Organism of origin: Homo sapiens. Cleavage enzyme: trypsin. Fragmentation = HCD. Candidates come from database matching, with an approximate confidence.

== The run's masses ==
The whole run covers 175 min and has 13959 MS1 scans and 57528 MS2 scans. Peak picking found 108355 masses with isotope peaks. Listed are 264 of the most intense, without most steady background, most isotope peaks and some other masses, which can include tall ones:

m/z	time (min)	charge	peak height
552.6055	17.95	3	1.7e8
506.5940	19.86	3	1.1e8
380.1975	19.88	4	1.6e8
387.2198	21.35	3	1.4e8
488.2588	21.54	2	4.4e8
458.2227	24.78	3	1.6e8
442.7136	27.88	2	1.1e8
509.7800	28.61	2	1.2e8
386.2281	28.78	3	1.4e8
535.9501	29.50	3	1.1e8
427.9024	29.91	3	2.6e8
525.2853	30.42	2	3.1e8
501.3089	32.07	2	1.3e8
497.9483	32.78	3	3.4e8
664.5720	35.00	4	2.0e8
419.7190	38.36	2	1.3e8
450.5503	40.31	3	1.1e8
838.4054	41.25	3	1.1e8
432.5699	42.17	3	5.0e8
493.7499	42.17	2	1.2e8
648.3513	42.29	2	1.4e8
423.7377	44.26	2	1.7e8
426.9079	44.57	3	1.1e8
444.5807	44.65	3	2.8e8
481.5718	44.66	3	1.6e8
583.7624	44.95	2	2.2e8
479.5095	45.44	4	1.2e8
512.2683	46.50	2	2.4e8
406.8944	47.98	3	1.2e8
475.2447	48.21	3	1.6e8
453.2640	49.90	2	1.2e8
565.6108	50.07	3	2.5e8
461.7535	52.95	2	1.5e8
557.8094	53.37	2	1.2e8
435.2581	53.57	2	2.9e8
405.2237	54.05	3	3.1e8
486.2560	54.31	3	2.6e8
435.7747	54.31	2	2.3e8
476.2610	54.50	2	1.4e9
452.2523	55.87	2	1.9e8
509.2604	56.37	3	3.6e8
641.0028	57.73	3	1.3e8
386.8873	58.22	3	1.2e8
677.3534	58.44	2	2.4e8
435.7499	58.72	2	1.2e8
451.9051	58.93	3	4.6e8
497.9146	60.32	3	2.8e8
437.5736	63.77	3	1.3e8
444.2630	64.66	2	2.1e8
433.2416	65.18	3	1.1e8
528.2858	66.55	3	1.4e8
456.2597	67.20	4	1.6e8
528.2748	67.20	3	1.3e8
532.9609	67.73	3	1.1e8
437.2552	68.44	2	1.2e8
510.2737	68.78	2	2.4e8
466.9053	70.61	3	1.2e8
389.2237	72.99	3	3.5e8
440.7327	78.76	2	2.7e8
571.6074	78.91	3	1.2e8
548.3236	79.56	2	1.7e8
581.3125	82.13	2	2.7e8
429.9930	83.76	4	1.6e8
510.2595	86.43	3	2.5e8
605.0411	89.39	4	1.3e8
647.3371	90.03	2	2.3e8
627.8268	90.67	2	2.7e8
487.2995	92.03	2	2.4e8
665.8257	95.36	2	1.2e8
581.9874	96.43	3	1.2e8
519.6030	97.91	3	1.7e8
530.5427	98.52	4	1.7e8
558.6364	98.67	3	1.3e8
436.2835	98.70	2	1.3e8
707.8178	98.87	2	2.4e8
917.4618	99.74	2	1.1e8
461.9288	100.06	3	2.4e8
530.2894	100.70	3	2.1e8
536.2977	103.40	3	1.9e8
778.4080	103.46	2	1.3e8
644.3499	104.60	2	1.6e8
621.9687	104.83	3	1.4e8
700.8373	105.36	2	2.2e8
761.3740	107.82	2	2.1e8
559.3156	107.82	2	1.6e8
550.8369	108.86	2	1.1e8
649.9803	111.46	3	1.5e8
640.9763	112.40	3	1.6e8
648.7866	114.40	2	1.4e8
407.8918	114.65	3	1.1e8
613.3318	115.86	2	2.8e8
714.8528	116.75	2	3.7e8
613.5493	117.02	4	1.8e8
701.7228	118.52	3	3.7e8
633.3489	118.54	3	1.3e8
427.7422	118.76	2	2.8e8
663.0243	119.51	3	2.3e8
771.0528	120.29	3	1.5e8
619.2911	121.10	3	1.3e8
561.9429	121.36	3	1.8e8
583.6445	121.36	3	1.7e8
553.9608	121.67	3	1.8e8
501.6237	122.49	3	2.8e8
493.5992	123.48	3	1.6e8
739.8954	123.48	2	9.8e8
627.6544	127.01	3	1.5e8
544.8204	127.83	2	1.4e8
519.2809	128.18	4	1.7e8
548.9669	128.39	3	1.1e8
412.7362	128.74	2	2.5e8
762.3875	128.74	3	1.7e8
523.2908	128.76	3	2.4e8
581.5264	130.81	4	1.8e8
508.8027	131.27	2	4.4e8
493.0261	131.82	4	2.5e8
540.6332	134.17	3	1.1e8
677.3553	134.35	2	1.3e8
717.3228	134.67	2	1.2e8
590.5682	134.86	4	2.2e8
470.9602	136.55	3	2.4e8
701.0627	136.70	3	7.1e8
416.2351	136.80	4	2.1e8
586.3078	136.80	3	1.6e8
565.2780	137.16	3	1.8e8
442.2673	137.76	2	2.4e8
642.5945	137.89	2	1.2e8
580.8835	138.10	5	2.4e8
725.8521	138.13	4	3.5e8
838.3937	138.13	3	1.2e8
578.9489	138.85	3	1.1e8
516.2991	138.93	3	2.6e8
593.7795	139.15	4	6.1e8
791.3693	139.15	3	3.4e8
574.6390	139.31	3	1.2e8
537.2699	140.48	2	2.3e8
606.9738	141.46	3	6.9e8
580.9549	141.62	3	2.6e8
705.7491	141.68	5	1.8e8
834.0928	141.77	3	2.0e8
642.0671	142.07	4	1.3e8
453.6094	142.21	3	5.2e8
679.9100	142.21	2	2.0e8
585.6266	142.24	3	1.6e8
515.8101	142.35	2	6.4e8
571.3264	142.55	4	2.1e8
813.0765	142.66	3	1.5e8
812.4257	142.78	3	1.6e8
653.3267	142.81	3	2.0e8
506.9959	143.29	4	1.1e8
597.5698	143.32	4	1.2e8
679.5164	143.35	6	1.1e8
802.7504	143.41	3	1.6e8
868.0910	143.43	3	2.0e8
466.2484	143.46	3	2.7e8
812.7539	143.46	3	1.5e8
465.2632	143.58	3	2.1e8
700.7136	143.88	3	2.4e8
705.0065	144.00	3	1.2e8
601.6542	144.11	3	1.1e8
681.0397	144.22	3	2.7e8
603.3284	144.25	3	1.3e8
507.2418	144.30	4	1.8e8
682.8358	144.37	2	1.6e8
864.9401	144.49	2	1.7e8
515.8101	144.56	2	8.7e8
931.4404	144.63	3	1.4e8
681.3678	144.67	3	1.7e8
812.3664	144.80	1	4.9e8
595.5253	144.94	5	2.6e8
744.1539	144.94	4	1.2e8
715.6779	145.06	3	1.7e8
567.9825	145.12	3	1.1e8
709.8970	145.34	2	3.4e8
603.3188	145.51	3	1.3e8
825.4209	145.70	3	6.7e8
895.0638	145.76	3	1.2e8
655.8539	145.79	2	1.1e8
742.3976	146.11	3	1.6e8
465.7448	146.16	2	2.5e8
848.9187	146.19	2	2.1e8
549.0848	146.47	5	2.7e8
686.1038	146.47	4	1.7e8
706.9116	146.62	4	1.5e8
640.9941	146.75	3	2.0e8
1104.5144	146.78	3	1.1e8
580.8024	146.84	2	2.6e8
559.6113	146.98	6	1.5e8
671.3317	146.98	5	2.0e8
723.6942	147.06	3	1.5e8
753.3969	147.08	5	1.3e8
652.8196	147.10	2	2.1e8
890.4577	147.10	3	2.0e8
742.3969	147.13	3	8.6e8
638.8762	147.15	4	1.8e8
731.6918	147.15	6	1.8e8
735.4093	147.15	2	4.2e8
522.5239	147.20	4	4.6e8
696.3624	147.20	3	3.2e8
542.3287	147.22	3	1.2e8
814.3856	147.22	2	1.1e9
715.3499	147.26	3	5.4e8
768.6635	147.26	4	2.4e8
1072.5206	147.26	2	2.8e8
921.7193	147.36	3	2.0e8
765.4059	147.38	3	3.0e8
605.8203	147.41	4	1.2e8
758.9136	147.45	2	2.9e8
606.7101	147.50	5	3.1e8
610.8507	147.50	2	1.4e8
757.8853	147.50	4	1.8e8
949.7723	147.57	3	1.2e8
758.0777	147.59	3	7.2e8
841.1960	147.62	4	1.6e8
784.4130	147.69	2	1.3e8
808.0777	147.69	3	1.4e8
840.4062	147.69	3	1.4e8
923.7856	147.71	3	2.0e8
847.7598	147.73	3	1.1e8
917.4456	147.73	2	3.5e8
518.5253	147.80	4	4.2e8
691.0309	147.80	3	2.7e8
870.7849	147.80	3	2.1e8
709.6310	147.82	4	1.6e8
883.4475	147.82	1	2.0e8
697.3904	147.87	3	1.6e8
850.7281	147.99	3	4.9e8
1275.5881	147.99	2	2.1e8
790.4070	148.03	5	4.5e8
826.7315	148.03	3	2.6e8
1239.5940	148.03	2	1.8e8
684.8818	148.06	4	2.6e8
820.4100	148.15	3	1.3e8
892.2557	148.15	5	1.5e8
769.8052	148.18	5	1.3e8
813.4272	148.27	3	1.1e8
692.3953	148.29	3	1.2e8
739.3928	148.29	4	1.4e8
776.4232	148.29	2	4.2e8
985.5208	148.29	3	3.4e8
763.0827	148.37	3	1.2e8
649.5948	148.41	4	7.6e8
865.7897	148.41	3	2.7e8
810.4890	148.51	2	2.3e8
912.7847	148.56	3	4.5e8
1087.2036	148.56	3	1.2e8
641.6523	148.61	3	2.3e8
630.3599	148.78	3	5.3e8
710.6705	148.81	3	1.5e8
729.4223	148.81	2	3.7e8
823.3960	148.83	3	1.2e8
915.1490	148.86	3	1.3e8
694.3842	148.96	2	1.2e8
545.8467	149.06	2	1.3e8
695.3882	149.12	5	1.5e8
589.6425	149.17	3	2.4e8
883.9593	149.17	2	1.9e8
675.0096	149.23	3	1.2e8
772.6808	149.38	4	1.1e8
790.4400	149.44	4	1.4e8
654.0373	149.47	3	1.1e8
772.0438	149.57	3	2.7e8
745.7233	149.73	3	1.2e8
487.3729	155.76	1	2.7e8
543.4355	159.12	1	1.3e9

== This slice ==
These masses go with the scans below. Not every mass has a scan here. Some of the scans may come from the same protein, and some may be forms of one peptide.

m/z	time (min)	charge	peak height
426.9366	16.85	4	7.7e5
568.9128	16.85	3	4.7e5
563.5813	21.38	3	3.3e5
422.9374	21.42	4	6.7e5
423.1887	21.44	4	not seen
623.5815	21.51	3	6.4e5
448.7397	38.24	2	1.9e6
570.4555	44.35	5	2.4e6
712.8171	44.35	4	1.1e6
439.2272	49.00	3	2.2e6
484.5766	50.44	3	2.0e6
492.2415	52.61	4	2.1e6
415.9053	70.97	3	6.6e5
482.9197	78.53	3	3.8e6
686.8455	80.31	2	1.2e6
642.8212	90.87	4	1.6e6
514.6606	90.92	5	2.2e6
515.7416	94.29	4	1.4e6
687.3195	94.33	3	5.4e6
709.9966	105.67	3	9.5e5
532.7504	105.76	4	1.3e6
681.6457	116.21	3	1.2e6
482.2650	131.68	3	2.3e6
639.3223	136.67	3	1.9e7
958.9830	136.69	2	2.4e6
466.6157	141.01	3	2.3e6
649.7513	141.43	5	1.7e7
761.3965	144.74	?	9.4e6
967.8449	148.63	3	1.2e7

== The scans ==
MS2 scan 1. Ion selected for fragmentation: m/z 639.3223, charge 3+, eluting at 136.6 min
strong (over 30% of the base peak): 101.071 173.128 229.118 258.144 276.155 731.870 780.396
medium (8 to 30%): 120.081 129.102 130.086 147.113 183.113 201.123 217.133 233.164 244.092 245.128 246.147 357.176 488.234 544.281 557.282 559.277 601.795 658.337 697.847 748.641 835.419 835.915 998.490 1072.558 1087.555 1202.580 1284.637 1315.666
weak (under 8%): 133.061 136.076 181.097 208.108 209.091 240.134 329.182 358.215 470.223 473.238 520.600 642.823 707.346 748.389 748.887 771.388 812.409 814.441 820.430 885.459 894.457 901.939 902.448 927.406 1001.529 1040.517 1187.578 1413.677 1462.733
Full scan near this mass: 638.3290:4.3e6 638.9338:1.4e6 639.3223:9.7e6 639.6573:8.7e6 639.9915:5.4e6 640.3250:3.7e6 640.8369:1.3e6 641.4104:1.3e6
Fragment matches:
y1	147.113
y2	276.155
y4	488.234
y5	559.277
y6	658.337
y7	814.441
y9	1087.555
y9++	544.281
y10	1202.580
y10++	601.795
y11	1315.666
y12	1462.733
y12++	731.870
y13++	780.396
y13+++	520.600
y15++	901.939
b2	229.118
b3	357.176
y1-H2O	129.102
y1-NH3	130.086
y2-H2O	258.144
y4-H2O	470.223
y13-H2O++	771.388
y14-H2O++	835.419
y14-NH3++	835.915
a2	201.123
a3	329.182
int. PF-CO	217.133
int. DQ	244.092
int. PF	245.128
int. PFID	473.238
Imm-Q	101.071
Imm-F	120.081
y15++ isotope	902.448
Proposed sequence: LDQPFIDC[+57.0215]IRVAPDEK
Est. probability: 0.99
From: Prolyl endopeptidase-like (PREPL, Q4J6C6)

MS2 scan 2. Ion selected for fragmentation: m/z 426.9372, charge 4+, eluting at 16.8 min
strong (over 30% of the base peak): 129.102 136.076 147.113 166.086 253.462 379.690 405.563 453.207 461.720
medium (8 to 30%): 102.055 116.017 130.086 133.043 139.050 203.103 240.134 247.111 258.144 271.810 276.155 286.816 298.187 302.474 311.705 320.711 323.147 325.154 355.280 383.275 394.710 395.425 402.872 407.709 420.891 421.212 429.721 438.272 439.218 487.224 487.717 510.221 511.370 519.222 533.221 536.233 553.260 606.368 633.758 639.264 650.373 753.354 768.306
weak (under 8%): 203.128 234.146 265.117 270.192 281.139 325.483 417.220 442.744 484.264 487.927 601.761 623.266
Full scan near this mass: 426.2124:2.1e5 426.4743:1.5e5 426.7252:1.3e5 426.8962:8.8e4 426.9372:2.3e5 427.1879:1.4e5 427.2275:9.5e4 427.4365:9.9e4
Fragment matches:
y1	147.113
y2	276.155
y3	439.218
y4	553.260
b6++	379.690
b6+++	253.462
b7++	453.207
b7+++	302.474
b8++	533.221
b10++	633.758
y1-H2O	129.102
y1-NH3	130.086
y2-H2O	258.144
y4-NH3	536.233
y5-NH3	623.266
Imm-E	102.055
Imm-C(cam)	133.043
Imm-Y	136.076
Proposed sequence: LGRRC[+57.0215]DM[+15.9949]C[+57.0215]SNYEK
Est. probability: 0.99
From: Rab GTPase-binding effector protein 1 (RABEP1, Q15276)

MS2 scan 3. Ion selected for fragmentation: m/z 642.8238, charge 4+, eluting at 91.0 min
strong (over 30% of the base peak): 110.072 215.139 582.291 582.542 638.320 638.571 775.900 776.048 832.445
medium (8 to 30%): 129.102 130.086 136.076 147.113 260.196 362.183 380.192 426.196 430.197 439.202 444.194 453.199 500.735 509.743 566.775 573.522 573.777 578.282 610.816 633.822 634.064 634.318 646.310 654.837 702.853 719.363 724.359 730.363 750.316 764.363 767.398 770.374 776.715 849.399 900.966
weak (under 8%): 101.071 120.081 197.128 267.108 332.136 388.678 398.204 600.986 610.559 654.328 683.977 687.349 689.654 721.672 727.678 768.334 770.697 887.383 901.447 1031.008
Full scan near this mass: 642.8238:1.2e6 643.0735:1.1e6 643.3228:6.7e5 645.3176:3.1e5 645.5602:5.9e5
Fragment matches:
y1	147.113
y2	260.196
y10++	654.837
y11++	719.363
y12++	775.900
y13++	832.445
y14++	900.966
y14+++	600.986
y15+++	654.328
y16+++	687.349
y17+++	730.363
y18+++	776.048
y19++++	610.559
b3	380.192
b6	768.334
b7++	453.199
b8++	509.743
b14++	901.447
b16+++	689.654
b17+++	727.678
b18+++	770.374
y1-H2O	129.102
y1-NH3	130.086
y9-NH3++	582.291
y12-NH3++	767.398
b3-H2O	362.183
b6-H2O	750.316
b7-H2O	887.383
b7-H2O++	444.194
b8-H2O++	500.735
a2	215.139
p-H2O++++	638.320
p-NH3++++	638.571
int. HE	267.108
Imm-Q	101.071
Imm-H	110.072
Proposed sequence: ELHEVC[+57.0215]HLLEQERQQHNQLK
Est. probability: 0.99
From: Rab GTPase-binding effector protein 1 (RABEP1, Q15276)

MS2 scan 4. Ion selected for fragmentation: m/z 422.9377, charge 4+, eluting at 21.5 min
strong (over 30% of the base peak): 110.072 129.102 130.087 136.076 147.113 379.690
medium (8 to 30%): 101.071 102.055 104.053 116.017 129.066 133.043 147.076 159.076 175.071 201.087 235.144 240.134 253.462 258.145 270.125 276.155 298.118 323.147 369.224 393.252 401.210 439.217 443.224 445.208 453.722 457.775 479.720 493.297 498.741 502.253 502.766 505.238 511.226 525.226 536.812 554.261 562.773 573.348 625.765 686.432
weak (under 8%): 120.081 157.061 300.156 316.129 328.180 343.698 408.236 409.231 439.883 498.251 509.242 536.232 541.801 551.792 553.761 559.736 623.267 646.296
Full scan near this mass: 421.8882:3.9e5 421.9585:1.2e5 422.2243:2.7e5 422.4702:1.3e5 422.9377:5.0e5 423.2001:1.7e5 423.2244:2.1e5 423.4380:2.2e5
Compared with scan 2, the neutral mass is about 16.00 Da lighter. The peaks in common include scan 2's b6++, b6+++, y1, y2 and y3. Shifted by that mass, divided by the ion's charge: that scan's b7++ to 445.208, b8++ to 525.226, b10++ to 625.765.
Fragment matches:
y1	147.113
y2	276.155
y3	439.217
b6++	379.690
b6+++	253.462
b7++	445.208
b8++	525.226
b10++	625.765
y1-H2O	129.102
y1-NH3	130.087
y2-H2O	258.145
y4-NH3	536.232
y5-NH3	623.267
b9-H2O++	559.736
Imm-E	102.055
Imm-M	104.053
Imm-C(cam)	133.043
Imm-Y	136.076
Proposed sequence: LGRRC[+57.0215]DMC[+57.0215]SNYEK
Est. probability: 0.99
From: Rab GTPase-binding effector protein 1 (RABEP1, Q15276)

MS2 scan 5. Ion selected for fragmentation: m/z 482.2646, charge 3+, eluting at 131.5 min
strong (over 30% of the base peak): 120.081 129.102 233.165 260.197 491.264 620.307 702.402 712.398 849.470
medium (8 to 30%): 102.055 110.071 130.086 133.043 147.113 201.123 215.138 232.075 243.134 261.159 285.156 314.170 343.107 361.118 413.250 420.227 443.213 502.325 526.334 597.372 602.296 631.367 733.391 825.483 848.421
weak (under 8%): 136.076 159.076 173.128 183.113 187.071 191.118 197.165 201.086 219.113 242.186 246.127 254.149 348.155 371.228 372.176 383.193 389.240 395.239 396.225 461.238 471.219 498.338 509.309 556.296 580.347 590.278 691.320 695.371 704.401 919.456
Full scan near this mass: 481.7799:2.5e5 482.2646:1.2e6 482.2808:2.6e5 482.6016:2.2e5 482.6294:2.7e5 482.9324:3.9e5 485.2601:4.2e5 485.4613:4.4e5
Fragment matches:
y1	147.113
y2	260.197
y3	420.227
y4	491.264
y5	620.307
y6	733.391
y7	848.421
y8	919.456
b2	242.186
b4	413.250
b5	526.334
b6	597.372
b7	712.398
b8	825.483
y1-H2O	129.102
y1-NH3	130.086
b4-H2O	395.239
b4-NH3	396.225
b5-NH3	509.309
b6-NH3	580.347
b7-NH3	695.371
a5	498.338
int. LNG	285.156
int. LEA	314.170
int. EAC[+57.0215]-H2O	343.107
int. EAC[+57.0215]	361.118
Imm-E	102.055
Imm-C(cam)	133.043
Proposed sequence: KLNGLADLEAC[+57.0215]IK
Est. probability: 0.99
From: Prolyl endopeptidase-like (PREPL, Q4J6C6)
Likely co-fragmented peptide: LFAELEIK, charge 2, m/z 481.78; its peaks: b2 261.159, y3 389.240, b4 461.238, y4 502.325, y5 631.367, y6 702.402, y7 849.470

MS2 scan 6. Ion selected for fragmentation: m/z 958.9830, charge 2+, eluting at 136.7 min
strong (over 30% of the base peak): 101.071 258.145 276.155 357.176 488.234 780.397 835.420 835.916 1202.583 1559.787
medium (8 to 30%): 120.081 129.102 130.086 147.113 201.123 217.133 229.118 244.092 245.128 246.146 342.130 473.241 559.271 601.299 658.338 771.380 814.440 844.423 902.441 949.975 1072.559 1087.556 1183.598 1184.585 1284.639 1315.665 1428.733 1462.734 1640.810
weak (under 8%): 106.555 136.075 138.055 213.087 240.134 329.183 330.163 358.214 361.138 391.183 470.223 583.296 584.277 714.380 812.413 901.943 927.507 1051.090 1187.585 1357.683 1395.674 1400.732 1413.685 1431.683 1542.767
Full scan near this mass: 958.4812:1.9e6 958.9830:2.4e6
Fragment matches:
y1	147.113
y2	276.155
y3	391.183
y4	488.234
y5	559.271
y6	658.338
y7	814.440
y9	1087.556
y10	1202.583
y11	1315.665
y12	1462.734
y13	1559.787
y13++	780.397
y14++	844.423
y15++	901.943
b2	229.118
b3	357.176
b5	601.299
b6	714.380
b11	1357.683
b12	1428.733
b14	1640.810
y1-H2O	129.102
y1-NH3	130.086
y2-H2O	258.145
y4-H2O	470.223
y13-NH3	1542.767
y14-H2O++	835.420
y14-NH3++	835.916
b5-NH3	584.277
a2	201.123
a3	329.183
a12	1400.732
p-NH3++	949.975
int. PD	213.087
int. PF-CO	217.133
int. DQ	244.092
int. PF	245.128
int. PDE	342.130
int. PFI	358.214
int. PFID	473.241
Imm-Q	101.071
Imm-F	120.081
y15++ isotope	902.441
Proposed sequence: LDQPFIDC[+57.0215]IRVAPDEK at M+1
Est. probability: 0.99
From: Prolyl endopeptidase-like (PREPL, Q4J6C6)

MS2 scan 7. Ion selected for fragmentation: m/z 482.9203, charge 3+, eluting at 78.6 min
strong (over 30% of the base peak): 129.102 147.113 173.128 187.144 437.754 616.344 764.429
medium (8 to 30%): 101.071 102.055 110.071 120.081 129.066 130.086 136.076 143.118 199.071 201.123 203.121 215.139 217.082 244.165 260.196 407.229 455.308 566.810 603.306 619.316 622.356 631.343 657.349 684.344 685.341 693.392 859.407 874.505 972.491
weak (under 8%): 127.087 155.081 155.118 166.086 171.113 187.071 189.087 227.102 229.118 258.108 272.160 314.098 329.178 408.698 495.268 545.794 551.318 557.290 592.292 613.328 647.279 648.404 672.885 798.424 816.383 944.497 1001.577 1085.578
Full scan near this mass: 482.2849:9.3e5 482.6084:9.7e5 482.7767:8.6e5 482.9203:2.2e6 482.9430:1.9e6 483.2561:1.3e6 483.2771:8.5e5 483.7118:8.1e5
Fragment matches:
y1	147.113
y2	244.165
y3	407.229
y5	648.404
y7	874.505
y7++	437.754
y8++	495.268
y9++	545.794
y10++	603.306
b2	129.066
y1-H2O	129.102
y1-NH3	130.086
a2	101.071
int. PELKY	631.343
Imm-E	102.055
Imm-Y	136.076
Proposed sequence: AGIDTDPELKYPK
Est. probability: 0.99
From: Cytoplasmic polyadenylation element-binding protein 4 (CPEB4, Q17RY0) (or a close relative)

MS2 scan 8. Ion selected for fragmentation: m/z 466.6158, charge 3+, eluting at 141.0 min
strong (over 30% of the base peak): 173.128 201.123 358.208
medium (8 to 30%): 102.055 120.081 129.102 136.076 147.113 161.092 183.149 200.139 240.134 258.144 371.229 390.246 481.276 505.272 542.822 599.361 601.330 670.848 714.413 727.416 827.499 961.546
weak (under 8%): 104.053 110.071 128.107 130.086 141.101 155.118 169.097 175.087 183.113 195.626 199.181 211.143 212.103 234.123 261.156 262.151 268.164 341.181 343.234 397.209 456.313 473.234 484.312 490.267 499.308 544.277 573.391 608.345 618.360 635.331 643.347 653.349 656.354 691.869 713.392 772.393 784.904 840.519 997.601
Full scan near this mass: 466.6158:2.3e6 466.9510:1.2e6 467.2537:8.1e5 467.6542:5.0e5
Fragment matches:
y1	147.113
y2	261.156
y3	358.208
y4	473.234
y5	601.330
y6	714.413
y7	827.499
y9	997.601
y9++	499.308
y10++	542.822
y11++	599.361
b2	201.123
y1-H2O	129.102
y1-NH3	130.086
y3-NH3	341.181
b2-H2O	183.113
a2	173.128
int. PN	212.103
int. LSG-H2O	240.134
int. LSG	258.144
int. LLSG	371.229
Proposed sequence: SLLSGLLIKDPNK
Est. probability: 0.99
From: RAC-gamma serine/threonine-protein kinase (AKT3, Q9Y243)

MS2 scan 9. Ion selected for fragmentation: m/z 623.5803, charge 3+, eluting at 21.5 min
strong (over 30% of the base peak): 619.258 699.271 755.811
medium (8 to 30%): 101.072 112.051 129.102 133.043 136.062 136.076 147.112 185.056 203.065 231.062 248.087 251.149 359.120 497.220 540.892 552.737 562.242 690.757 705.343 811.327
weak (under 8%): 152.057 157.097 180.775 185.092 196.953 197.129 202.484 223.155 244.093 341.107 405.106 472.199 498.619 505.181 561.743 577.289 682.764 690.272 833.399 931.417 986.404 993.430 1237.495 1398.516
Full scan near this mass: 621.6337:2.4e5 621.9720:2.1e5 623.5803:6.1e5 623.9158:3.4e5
Fragment matches:
y1	147.112
y5	577.289
y7	705.343
y8	833.399
y9	993.430
y9++	497.220
y10++	561.743
y11	1237.495
y11++	619.258
y12++	699.271
y13++	755.811
b2	231.062
b3	359.120
b4	472.199
y1-H2O	129.102
y10-H2O++	552.737
y12-H2O++	690.272
y12-NH3++	690.757
y14-NH3++	811.327
b3-H2O	341.107
a2	203.065
int. DQ	244.093
int. C[+57.0215]DE	405.106
Imm-Q	101.072
Imm-C(cam)	133.043
Proposed sequence: DDQLC[+57.0215]DEC[+57.0215]QGARC[+57.0215]GGK
Est. probability: 0.99
From: Cytoplasmic polyadenylation element-binding protein 4 (CPEB4, Q17RY0)

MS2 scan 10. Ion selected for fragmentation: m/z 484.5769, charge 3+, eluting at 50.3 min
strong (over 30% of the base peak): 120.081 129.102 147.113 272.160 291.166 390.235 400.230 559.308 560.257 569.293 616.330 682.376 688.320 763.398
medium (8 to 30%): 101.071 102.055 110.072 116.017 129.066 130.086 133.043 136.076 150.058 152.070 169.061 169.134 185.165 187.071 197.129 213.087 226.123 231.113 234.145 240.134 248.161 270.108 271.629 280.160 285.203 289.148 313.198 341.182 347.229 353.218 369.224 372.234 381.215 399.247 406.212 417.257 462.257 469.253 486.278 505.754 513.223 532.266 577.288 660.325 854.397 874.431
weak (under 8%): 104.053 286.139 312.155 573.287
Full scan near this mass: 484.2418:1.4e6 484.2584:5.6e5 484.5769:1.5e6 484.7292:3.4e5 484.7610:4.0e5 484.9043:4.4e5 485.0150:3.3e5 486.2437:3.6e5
Fragment matches: no ion series assigned
Proposed sequence: unassigned

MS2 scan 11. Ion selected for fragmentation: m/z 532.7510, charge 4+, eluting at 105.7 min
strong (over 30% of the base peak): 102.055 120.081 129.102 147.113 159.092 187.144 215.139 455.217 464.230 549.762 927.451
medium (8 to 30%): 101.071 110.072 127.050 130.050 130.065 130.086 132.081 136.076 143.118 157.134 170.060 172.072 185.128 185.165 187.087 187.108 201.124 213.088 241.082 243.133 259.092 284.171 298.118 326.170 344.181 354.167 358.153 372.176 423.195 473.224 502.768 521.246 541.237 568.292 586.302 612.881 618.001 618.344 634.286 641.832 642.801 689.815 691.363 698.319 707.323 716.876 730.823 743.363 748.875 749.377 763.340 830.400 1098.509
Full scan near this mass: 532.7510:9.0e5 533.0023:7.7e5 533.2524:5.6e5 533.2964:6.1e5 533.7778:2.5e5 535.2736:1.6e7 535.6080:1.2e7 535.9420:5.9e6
Fragment matches:
y1	147.113
y2	284.171
y6	743.363
y7	830.400
y8	927.451
y8++	464.230
y9++	521.246
y10	1098.509
y10++	549.762
y11++	642.801
y12++	707.323
b2	215.139
b3	344.181
b4	473.224
b5	586.302
y1-H2O	129.102
y1-NH3	130.086
y11-NH3++	634.286
y12-H2O++	698.319
b3-H2O	326.170
b4-H2O	455.217
b5-H2O	568.292
a2	187.144
int. GN	172.072
int. EE-H2O	241.082
int. LE	243.133
int. EE	259.092
int. LEE-H2O	354.167
int. WGN	358.153
int. LEE	372.176
Imm-E	102.055
Imm-H	110.072
Imm-W	159.092
Proposed sequence: TLEELEEWGNPSSDEKHK
Est. probability: 0.99
From: Prolyl endopeptidase-like (PREPL, Q4J6C6)

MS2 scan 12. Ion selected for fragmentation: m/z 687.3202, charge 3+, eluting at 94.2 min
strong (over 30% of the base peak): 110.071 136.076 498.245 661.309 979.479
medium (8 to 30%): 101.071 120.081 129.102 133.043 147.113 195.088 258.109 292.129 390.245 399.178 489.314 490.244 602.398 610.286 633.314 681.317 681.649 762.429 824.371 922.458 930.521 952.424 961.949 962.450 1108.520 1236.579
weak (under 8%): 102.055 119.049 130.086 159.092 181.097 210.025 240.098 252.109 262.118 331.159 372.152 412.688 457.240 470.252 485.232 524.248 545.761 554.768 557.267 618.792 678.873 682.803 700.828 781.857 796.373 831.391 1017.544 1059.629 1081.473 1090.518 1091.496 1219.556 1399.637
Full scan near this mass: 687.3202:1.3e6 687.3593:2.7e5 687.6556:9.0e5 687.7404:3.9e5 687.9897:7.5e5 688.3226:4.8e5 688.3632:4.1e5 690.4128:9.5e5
Fragment matches:
y1	147.113
y3	390.245
y4	489.314
y5	602.398
y6	762.429
y7	922.458
y8	979.479
y8++	490.244
y9	1108.520
y9++	554.768
y10	1236.579
y10++	618.792
y11	1399.637
y12++	781.857
y13++	831.391
y16++	961.949
b2	195.088
b3	252.109
b4	399.178
b5	498.245
b6	661.309
b6++	331.159
b7	824.371
b7++	412.688
b8	952.424
b9	1081.473
y1-H2O	129.102
y1-NH3	130.086
y8-NH3	962.450
y9-H2O	1090.518
y9-NH3	1091.496
y9-H2O++	545.761
y10-NH3	1219.556
y10-NH3++	610.286
a5	470.252
a6	633.314
a7	796.373
p-H2O+++	681.317
p-NH3+++	681.649
int. QE-H2O	240.098
int. QE	258.109
int. GGF	262.118
int. YQ	292.129
Imm-Q	101.071
Imm-E	102.055
Imm-H	110.071
Imm-F	120.081
Imm-C(cam)	133.043
Imm-Y	136.076
Proposed sequence: HGGFVYYQEGC[+57.0215]C[+57.0215]LVRSK
Est. probability: 0.99
From: Prolyl endopeptidase-like (PREPL, Q4J6C6)

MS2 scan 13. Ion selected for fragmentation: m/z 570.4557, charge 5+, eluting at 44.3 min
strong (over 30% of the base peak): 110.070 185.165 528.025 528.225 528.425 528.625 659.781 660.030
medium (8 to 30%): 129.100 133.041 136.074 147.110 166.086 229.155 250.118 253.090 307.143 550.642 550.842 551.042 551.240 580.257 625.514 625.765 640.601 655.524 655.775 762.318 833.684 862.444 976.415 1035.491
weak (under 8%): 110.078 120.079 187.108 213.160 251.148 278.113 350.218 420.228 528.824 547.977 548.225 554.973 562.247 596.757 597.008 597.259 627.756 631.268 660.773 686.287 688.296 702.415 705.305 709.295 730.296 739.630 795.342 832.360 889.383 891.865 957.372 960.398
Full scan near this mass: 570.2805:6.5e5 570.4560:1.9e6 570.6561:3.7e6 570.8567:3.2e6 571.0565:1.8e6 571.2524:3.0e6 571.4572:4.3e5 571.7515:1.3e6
Fragment matches:
y1	147.110
y2	307.143
y3	420.228
y4	580.257
y11++	705.305
y18+++	762.318
y19+++	795.342
y20+++	833.684
y21^5	528.025
y22^5	550.642
b2	213.160
b3	350.218
y4-H2O	562.247
a2	185.165
Imm-H	110.070
Imm-Y	136.074
y21^5 isotope	528.225
y21^5 2nd isotope	528.425
y21^5 3rd isotope	528.625
y22^5 isotope	550.842
y22^5 2nd isotope	551.042
y22^5 3rd isotope	551.240
Proposed sequence: VIHDVC[+57.0215]RNGEC[+57.0215]VNDRGSYHC[+57.0215]IC[+57.0215]K
Est. probability: 0.90
From: Fibrillin-1 (FBN1, P35555)

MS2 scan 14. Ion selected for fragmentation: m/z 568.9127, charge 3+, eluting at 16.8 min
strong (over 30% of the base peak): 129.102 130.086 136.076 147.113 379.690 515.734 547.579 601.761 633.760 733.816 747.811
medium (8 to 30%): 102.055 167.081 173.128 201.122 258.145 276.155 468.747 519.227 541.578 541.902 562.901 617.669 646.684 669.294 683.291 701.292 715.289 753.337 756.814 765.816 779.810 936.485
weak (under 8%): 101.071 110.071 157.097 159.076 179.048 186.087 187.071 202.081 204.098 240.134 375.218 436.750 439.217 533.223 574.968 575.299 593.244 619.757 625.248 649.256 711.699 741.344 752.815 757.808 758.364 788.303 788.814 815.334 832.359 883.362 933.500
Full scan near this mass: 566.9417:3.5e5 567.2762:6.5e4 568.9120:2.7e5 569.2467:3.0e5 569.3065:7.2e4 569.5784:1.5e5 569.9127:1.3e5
The same neutral mass as scan 2, in a different charge state and at about the same time. The peaks in common include that scan's b6++, b8++, b10++, y1, y2 and y3.
Fragment matches:
y1	147.113
y2	276.155
y3	439.217
b6	758.364
b6++	379.690
b8++	533.223
b10++	633.760
b11++	715.289
b12++	779.810
y1-H2O	129.102
y1-NH3	130.086
y2-H2O	258.145
y7-CH4SO	883.362
b6-NH3	741.344
b10-NH3++	625.248
p-CH4SO+++	547.579
Imm-E	102.055
Imm-Y	136.076
Proposed sequence: LGRRC[+57.0215]DM[+15.9949]C[+57.0215]SNYEK
Est. probability: 0.90
From: Rab GTPase-binding effector protein 1 (RABEP1, Q15276)

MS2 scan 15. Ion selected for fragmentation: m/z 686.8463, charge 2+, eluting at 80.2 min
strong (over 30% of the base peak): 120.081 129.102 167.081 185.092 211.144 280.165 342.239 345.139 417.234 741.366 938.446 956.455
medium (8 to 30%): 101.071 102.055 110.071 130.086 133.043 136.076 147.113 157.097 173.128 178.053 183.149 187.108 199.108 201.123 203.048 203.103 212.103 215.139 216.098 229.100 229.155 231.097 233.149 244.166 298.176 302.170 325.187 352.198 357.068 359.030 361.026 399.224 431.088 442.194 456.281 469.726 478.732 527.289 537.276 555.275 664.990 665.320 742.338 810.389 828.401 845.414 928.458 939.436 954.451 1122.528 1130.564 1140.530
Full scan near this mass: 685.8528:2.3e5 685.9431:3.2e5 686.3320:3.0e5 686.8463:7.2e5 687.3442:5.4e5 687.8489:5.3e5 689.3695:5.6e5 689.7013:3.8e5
Fragment matches:
y2	233.149
y4	417.234
b2	215.139
b3	352.198
b5	537.276
b7	741.366
b8	828.401
b9	956.455
b9++	478.732
b11	1140.530
y1-H2O	102.055
y3-H2O	302.170
y4-H2O	399.224
b8-H2O	810.389
b9-H2O	938.446
b9-NH3	939.436
b9-H2O++	469.726
b11-H2O	1122.528
a9	928.458
int. PSL-H2O	280.165
int. PSL	298.176
Imm-Q	101.071
Imm-H	110.071
Imm-F	120.081
Proposed sequence: TLHGQGFSQPSLT
Est. probability: 0.99
From: Prolyl endopeptidase-like (PREPL, Q4J6C6)

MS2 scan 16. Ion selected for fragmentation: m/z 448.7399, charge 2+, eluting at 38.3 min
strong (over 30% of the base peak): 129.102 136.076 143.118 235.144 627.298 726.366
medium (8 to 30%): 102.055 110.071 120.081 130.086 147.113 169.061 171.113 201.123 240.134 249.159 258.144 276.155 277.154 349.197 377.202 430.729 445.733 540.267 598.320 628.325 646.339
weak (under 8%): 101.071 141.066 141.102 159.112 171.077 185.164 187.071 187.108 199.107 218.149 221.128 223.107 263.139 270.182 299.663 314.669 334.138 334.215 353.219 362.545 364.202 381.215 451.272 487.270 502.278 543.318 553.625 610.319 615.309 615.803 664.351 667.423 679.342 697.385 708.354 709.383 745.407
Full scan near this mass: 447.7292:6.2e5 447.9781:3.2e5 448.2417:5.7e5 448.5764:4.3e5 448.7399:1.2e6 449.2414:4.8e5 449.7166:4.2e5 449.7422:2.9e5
Fragment matches:
y1	147.113
y2	276.155
y3	377.202
y4	540.267
y5	627.298
y6	726.366
b2	171.113
b3	270.182
y1-H2O	129.102
y1-NH3	130.086
y2-H2O	258.144
y6-H2O	708.354
a2	143.118
int. VS-CO	159.112
int. VS	187.108
Imm-E	102.055
Imm-Y	136.076
Proposed sequence: GIVSYTEK
Est. probability: 0.99
From: Prolyl endopeptidase-like (PREPL, Q4J6C6)

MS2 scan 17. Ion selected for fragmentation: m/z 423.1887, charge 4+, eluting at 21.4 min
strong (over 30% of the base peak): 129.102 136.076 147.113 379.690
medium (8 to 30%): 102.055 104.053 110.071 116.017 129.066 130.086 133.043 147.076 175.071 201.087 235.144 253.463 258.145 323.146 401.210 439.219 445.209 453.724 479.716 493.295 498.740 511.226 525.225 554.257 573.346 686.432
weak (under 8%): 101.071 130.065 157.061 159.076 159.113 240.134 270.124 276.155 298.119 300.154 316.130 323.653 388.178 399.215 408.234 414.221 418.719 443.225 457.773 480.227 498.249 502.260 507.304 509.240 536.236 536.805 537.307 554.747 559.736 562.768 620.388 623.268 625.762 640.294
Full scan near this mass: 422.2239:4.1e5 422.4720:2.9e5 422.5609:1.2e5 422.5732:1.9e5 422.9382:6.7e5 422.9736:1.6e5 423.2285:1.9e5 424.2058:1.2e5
Fragment matches:
y1	147.113
y2	276.155
y3	439.219
y5	640.294
b6++	379.690
b6+++	253.463
b7++	445.209
b8++	525.225
b10++	625.762
y1-H2O	129.102
y1-NH3	130.086
y2-H2O	258.145
y4-NH3	536.236
y5-NH3	623.268
b9-H2O++	559.736
Imm-E	102.055
Imm-M	104.053
Imm-C(cam)	133.043
Imm-Y	136.076
Proposed sequence: LGRRC[+57.0215]DMC[+57.0215]SNYEK at M+1
Est. probability: 0.99
From: Rab GTPase-binding effector protein 1 (RABEP1, Q15276)

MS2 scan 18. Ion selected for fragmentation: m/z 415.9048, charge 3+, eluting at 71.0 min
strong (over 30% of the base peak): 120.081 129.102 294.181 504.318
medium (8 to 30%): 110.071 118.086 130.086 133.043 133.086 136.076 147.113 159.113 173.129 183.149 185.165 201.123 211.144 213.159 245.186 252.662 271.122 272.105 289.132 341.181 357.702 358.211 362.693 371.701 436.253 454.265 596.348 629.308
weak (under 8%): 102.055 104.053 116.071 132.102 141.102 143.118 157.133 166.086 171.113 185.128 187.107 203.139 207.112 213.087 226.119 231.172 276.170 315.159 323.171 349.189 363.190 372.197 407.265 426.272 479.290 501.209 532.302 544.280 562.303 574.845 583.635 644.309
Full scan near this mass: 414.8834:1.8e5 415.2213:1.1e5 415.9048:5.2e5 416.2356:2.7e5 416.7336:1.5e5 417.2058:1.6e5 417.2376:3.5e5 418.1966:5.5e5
Fragment matches:
y1	147.113
y2	294.181
y3	407.265
y4	504.318
y4++	252.662
y8++	479.290
b2	289.132
b4	501.209
b5	629.308
b5++	315.159
b6++	371.701
y1-H2O	129.102
y1-NH3	130.086
y2-H2O	276.170
b2-H2O	271.122
b2-NH3	272.105
b6-H2O++	362.693
b6-NH3++	363.190
a1	133.043
int. KPD	341.181
int. PLF	358.211
int. PDKL	454.265
Imm-F	120.081
Proposed sequence: C[+57.0215]KPDKLPLFK
Est. probability: 0.99
From: Large ribosomal subunit protein mL65 (MRPS30, Q9NP92)

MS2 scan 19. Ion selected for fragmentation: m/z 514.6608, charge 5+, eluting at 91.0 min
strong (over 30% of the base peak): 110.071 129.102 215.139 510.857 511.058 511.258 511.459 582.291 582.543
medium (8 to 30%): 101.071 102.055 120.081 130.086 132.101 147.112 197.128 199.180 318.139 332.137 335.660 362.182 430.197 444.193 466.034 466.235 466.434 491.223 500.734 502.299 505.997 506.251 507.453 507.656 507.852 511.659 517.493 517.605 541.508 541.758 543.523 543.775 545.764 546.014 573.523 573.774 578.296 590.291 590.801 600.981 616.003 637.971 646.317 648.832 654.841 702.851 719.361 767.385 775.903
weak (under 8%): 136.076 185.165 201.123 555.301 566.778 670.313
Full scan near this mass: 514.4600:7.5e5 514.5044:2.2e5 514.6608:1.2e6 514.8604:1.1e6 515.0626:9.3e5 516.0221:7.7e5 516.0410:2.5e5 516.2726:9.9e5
Fragment matches:
y1	147.112
y4	502.299
y10++	654.841
y11++	719.361
y12++	775.903
y12+++	517.605
y13+++	555.301
y14+++	600.981
y18^5	466.034
y1-H2O	129.102
y1-NH3	130.086
y12-NH3++	767.385
b3-H2O	362.182
b4-H2O	491.223
b5-H2O	590.291
b7-H2O++	444.193
b8-H2O++	500.734
a1	102.055
a2	215.139
p-H2O^5	510.857
p-NH3^5	511.058
Imm-Q	101.071
Imm-H	110.071
y18^5 isotope	466.235
y18^5 2nd isotope	466.434
p-NH3^5 isotope	511.258
p-NH3^5 2nd isotope	511.459
p-NH3^5 3rd isotope	511.659
Proposed sequence: ELHEVC[+57.0215]HLLEQERQQHNQLK at M+1
Est. probability: 0.90
From: Rab GTPase-binding effector protein 1 (RABEP1, Q15276)

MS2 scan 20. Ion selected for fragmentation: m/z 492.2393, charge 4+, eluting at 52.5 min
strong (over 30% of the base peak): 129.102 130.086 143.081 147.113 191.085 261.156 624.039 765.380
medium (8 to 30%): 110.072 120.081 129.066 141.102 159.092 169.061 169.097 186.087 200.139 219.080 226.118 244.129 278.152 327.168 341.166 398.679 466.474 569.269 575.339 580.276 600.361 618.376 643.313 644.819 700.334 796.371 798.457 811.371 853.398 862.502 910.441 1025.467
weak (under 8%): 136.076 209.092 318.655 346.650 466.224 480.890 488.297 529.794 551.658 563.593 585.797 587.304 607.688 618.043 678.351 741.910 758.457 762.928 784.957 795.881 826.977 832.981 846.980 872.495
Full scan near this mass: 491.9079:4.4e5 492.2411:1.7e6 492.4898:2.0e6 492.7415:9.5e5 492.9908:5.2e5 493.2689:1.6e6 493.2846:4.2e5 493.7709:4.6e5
Fragment matches:
y1	147.113
y2	261.156
y5	580.276
y10++	585.797
b5++	341.166
b6++	398.679
b10++	643.313
b13++	795.881
b14++	853.398
b14+++	569.269
y1-H2O	129.102
y1-NH3	130.086
y2-NH3	244.129
a2	200.139
Imm-H	110.072
Imm-F	120.081
Imm-Y	136.076
Proposed sequence: NLRC[+57.0215]HDVYRATFGDNK
Est. probability: 0.90
From: Prolyl endopeptidase-like (PREPL, Q4J6C6)

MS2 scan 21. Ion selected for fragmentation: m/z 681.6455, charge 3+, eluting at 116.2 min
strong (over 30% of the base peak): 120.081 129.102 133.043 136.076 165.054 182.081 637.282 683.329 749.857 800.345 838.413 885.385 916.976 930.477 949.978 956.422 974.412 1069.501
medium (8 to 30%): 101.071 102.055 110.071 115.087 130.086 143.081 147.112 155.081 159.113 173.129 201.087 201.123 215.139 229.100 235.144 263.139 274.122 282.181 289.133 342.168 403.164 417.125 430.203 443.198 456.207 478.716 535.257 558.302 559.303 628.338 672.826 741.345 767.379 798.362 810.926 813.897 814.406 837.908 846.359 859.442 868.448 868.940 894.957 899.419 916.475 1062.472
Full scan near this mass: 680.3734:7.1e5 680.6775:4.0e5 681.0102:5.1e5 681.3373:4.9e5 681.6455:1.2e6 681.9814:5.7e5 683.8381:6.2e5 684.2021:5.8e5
Fragment matches:
y1	147.112
y5	683.329
y5++	342.168
y6	798.362
y7	885.385
y7++	443.198
y8	956.422
y8++	478.716
y9	1069.501
y9++	535.257
y11++	672.826
y13++	749.857
y14++	813.897
b3	417.125
b7	846.359
b8	974.412
y1-H2O	129.102
y1-NH3	130.086
y2-H2O	289.133
y13-NH3++	741.345
a2	229.100
Imm-Q	101.071
Imm-F	120.081
Imm-C(cam)	133.043
Imm-Y	136.076
y14++ isotope	814.406
Proposed sequence: C[+39.9949]IC[+57.0215]KPGFQLASDGRYC[+57.0215]K
Est. probability: 0.75
From: Fibrillin-1 (FBN1, P35555), if the peptide is right

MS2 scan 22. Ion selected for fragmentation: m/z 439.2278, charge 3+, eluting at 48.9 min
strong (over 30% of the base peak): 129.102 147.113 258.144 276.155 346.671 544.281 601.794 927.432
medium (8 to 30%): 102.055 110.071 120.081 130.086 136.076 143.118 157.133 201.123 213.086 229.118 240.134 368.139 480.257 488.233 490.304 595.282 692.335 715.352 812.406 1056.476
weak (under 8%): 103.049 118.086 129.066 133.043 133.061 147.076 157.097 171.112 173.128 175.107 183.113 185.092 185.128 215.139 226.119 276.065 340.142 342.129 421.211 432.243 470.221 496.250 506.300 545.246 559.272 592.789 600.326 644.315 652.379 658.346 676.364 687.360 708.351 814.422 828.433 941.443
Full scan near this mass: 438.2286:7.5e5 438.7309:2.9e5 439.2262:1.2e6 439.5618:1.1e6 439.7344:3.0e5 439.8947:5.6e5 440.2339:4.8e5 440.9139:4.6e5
Relative to scan 1, this peptide measures about 600.28 Da lighter. The peaks in common include scan 1's b2, y1, y2, y4, y5, y9++ and y10++.
Fragment matches:
y1	147.113
y2	276.155
y4	488.233
y5	559.272
y9++	544.281
y10++	601.794
b2	229.118
b7	828.433
y1-H2O	129.102
y1-NH3	130.086
y2-H2O	258.144
y4-H2O	470.221
y10-H2O++	592.789
a2	201.123
int. VA-CO	143.118
int. VA	171.112
int. PD-CO	185.092
int. PD	213.086
int. DC[+57.0215]	276.065
int. PDE	342.129
int. DC[+57.0215]IR	545.246
Imm-E	102.055
Imm-C(cam)	133.043
Proposed sequence: IDC[+57.0215]IRVAPDEK
Est. probability: 0.99
From: Prolyl endopeptidase-like (PREPL, Q4J6C6)

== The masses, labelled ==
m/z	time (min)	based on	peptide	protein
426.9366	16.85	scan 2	LGRRC[+57.0215]DM[+15.9949]C[+57.0215]SNYEK	RABEP1
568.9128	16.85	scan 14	LGRRC[+57.0215]DM[+15.9949]C[+57.0215]SNYEK	RABEP1
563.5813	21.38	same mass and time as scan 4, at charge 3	LGRRC[+57.0215]DMC[+57.0215]SNYEK	RABEP1
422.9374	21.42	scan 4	LGRRC[+57.0215]DMC[+57.0215]SNYEK	RABEP1
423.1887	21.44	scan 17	LGRRC[+57.0215]DMC[+57.0215]SNYEK at M+1	RABEP1
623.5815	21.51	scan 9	DDQLC[+57.0215]DEC[+57.0215]QGARC[+57.0215]GGK	CPEB4
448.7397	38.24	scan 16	GIVSYTEK	PREPL
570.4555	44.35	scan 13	VIHDVC[+57.0215]RNGEC[+57.0215]VNDRGSYHC[+57.0215]IC[+57.0215]K	FBN1
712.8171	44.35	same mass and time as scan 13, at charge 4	VIHDVC[+57.0215]RNGEC[+57.0215]VNDRGSYHC[+57.0215]IC[+57.0215]K	FBN1
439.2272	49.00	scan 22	IDC[+57.0215]IRVAPDEK	PREPL
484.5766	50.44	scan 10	unknown	-
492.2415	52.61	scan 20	NLRC[+57.0215]HDVYRATFGDNK	PREPL
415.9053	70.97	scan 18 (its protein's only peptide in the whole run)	C[+57.0215]KPDKLPLFK	MRPS30 (rests on one peptide)
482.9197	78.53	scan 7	AGIDTDPELKYPK	CPEB4 (or a close relative)
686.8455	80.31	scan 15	TLHGQGFSQPSLT	PREPL
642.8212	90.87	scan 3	ELHEVC[+57.0215]HLLEQERQQHNQLK	RABEP1
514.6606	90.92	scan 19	ELHEVC[+57.0215]HLLEQERQQHNQLK at M+1	RABEP1
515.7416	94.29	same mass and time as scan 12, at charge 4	HGGFVYYQEGC[+57.0215]C[+57.0215]LVRSK	PREPL
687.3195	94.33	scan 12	HGGFVYYQEGC[+57.0215]C[+57.0215]LVRSK	PREPL
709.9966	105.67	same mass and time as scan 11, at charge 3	TLEELEEWGNPSSDEKHK	PREPL
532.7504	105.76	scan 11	TLEELEEWGNPSSDEKHK	PREPL
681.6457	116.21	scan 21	C[+39.9949]IC[+57.0215]KPGFQLASDGRYC[+57.0215]K (uncertain)	FBN1, if the peptide is right
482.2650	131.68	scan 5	KLNGLADLEAC[+57.0215]IK	PREPL
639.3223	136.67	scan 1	LDQPFIDC[+57.0215]IRVAPDEK	PREPL
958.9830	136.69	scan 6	LDQPFIDC[+57.0215]IRVAPDEK at M+1	PREPL
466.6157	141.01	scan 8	SLLSGLLIKDPNK	AKT3
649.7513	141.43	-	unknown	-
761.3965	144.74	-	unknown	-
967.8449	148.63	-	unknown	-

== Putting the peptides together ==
- Scans 1, 5, 6, 11, 12, 15, 16, 20 and 22: 8 peptides of Prolyl endopeptidase-like (PREPL, Q4J6C6). These scans cover residues 117-133, 153-168, 224-239, 528-553, 600-617 and 652-659 of its 727 residues.
- Scans 2, 3, 4, 14, 17 and 19: 2 peptides of Rab GTPase-binding effector protein 1 (RABEP1, Q15276). These scans cover residues 258-277 and 529-541 of its 862 residues.
- Scans 7 and 9: 2 peptides of Cytoplasmic polyadenylation element-binding protein 4 (CPEB4, Q17RY0). These scans cover residues 610-622 and 663-678 of its 729 residues. 1 of the peptides could also come from a close relative.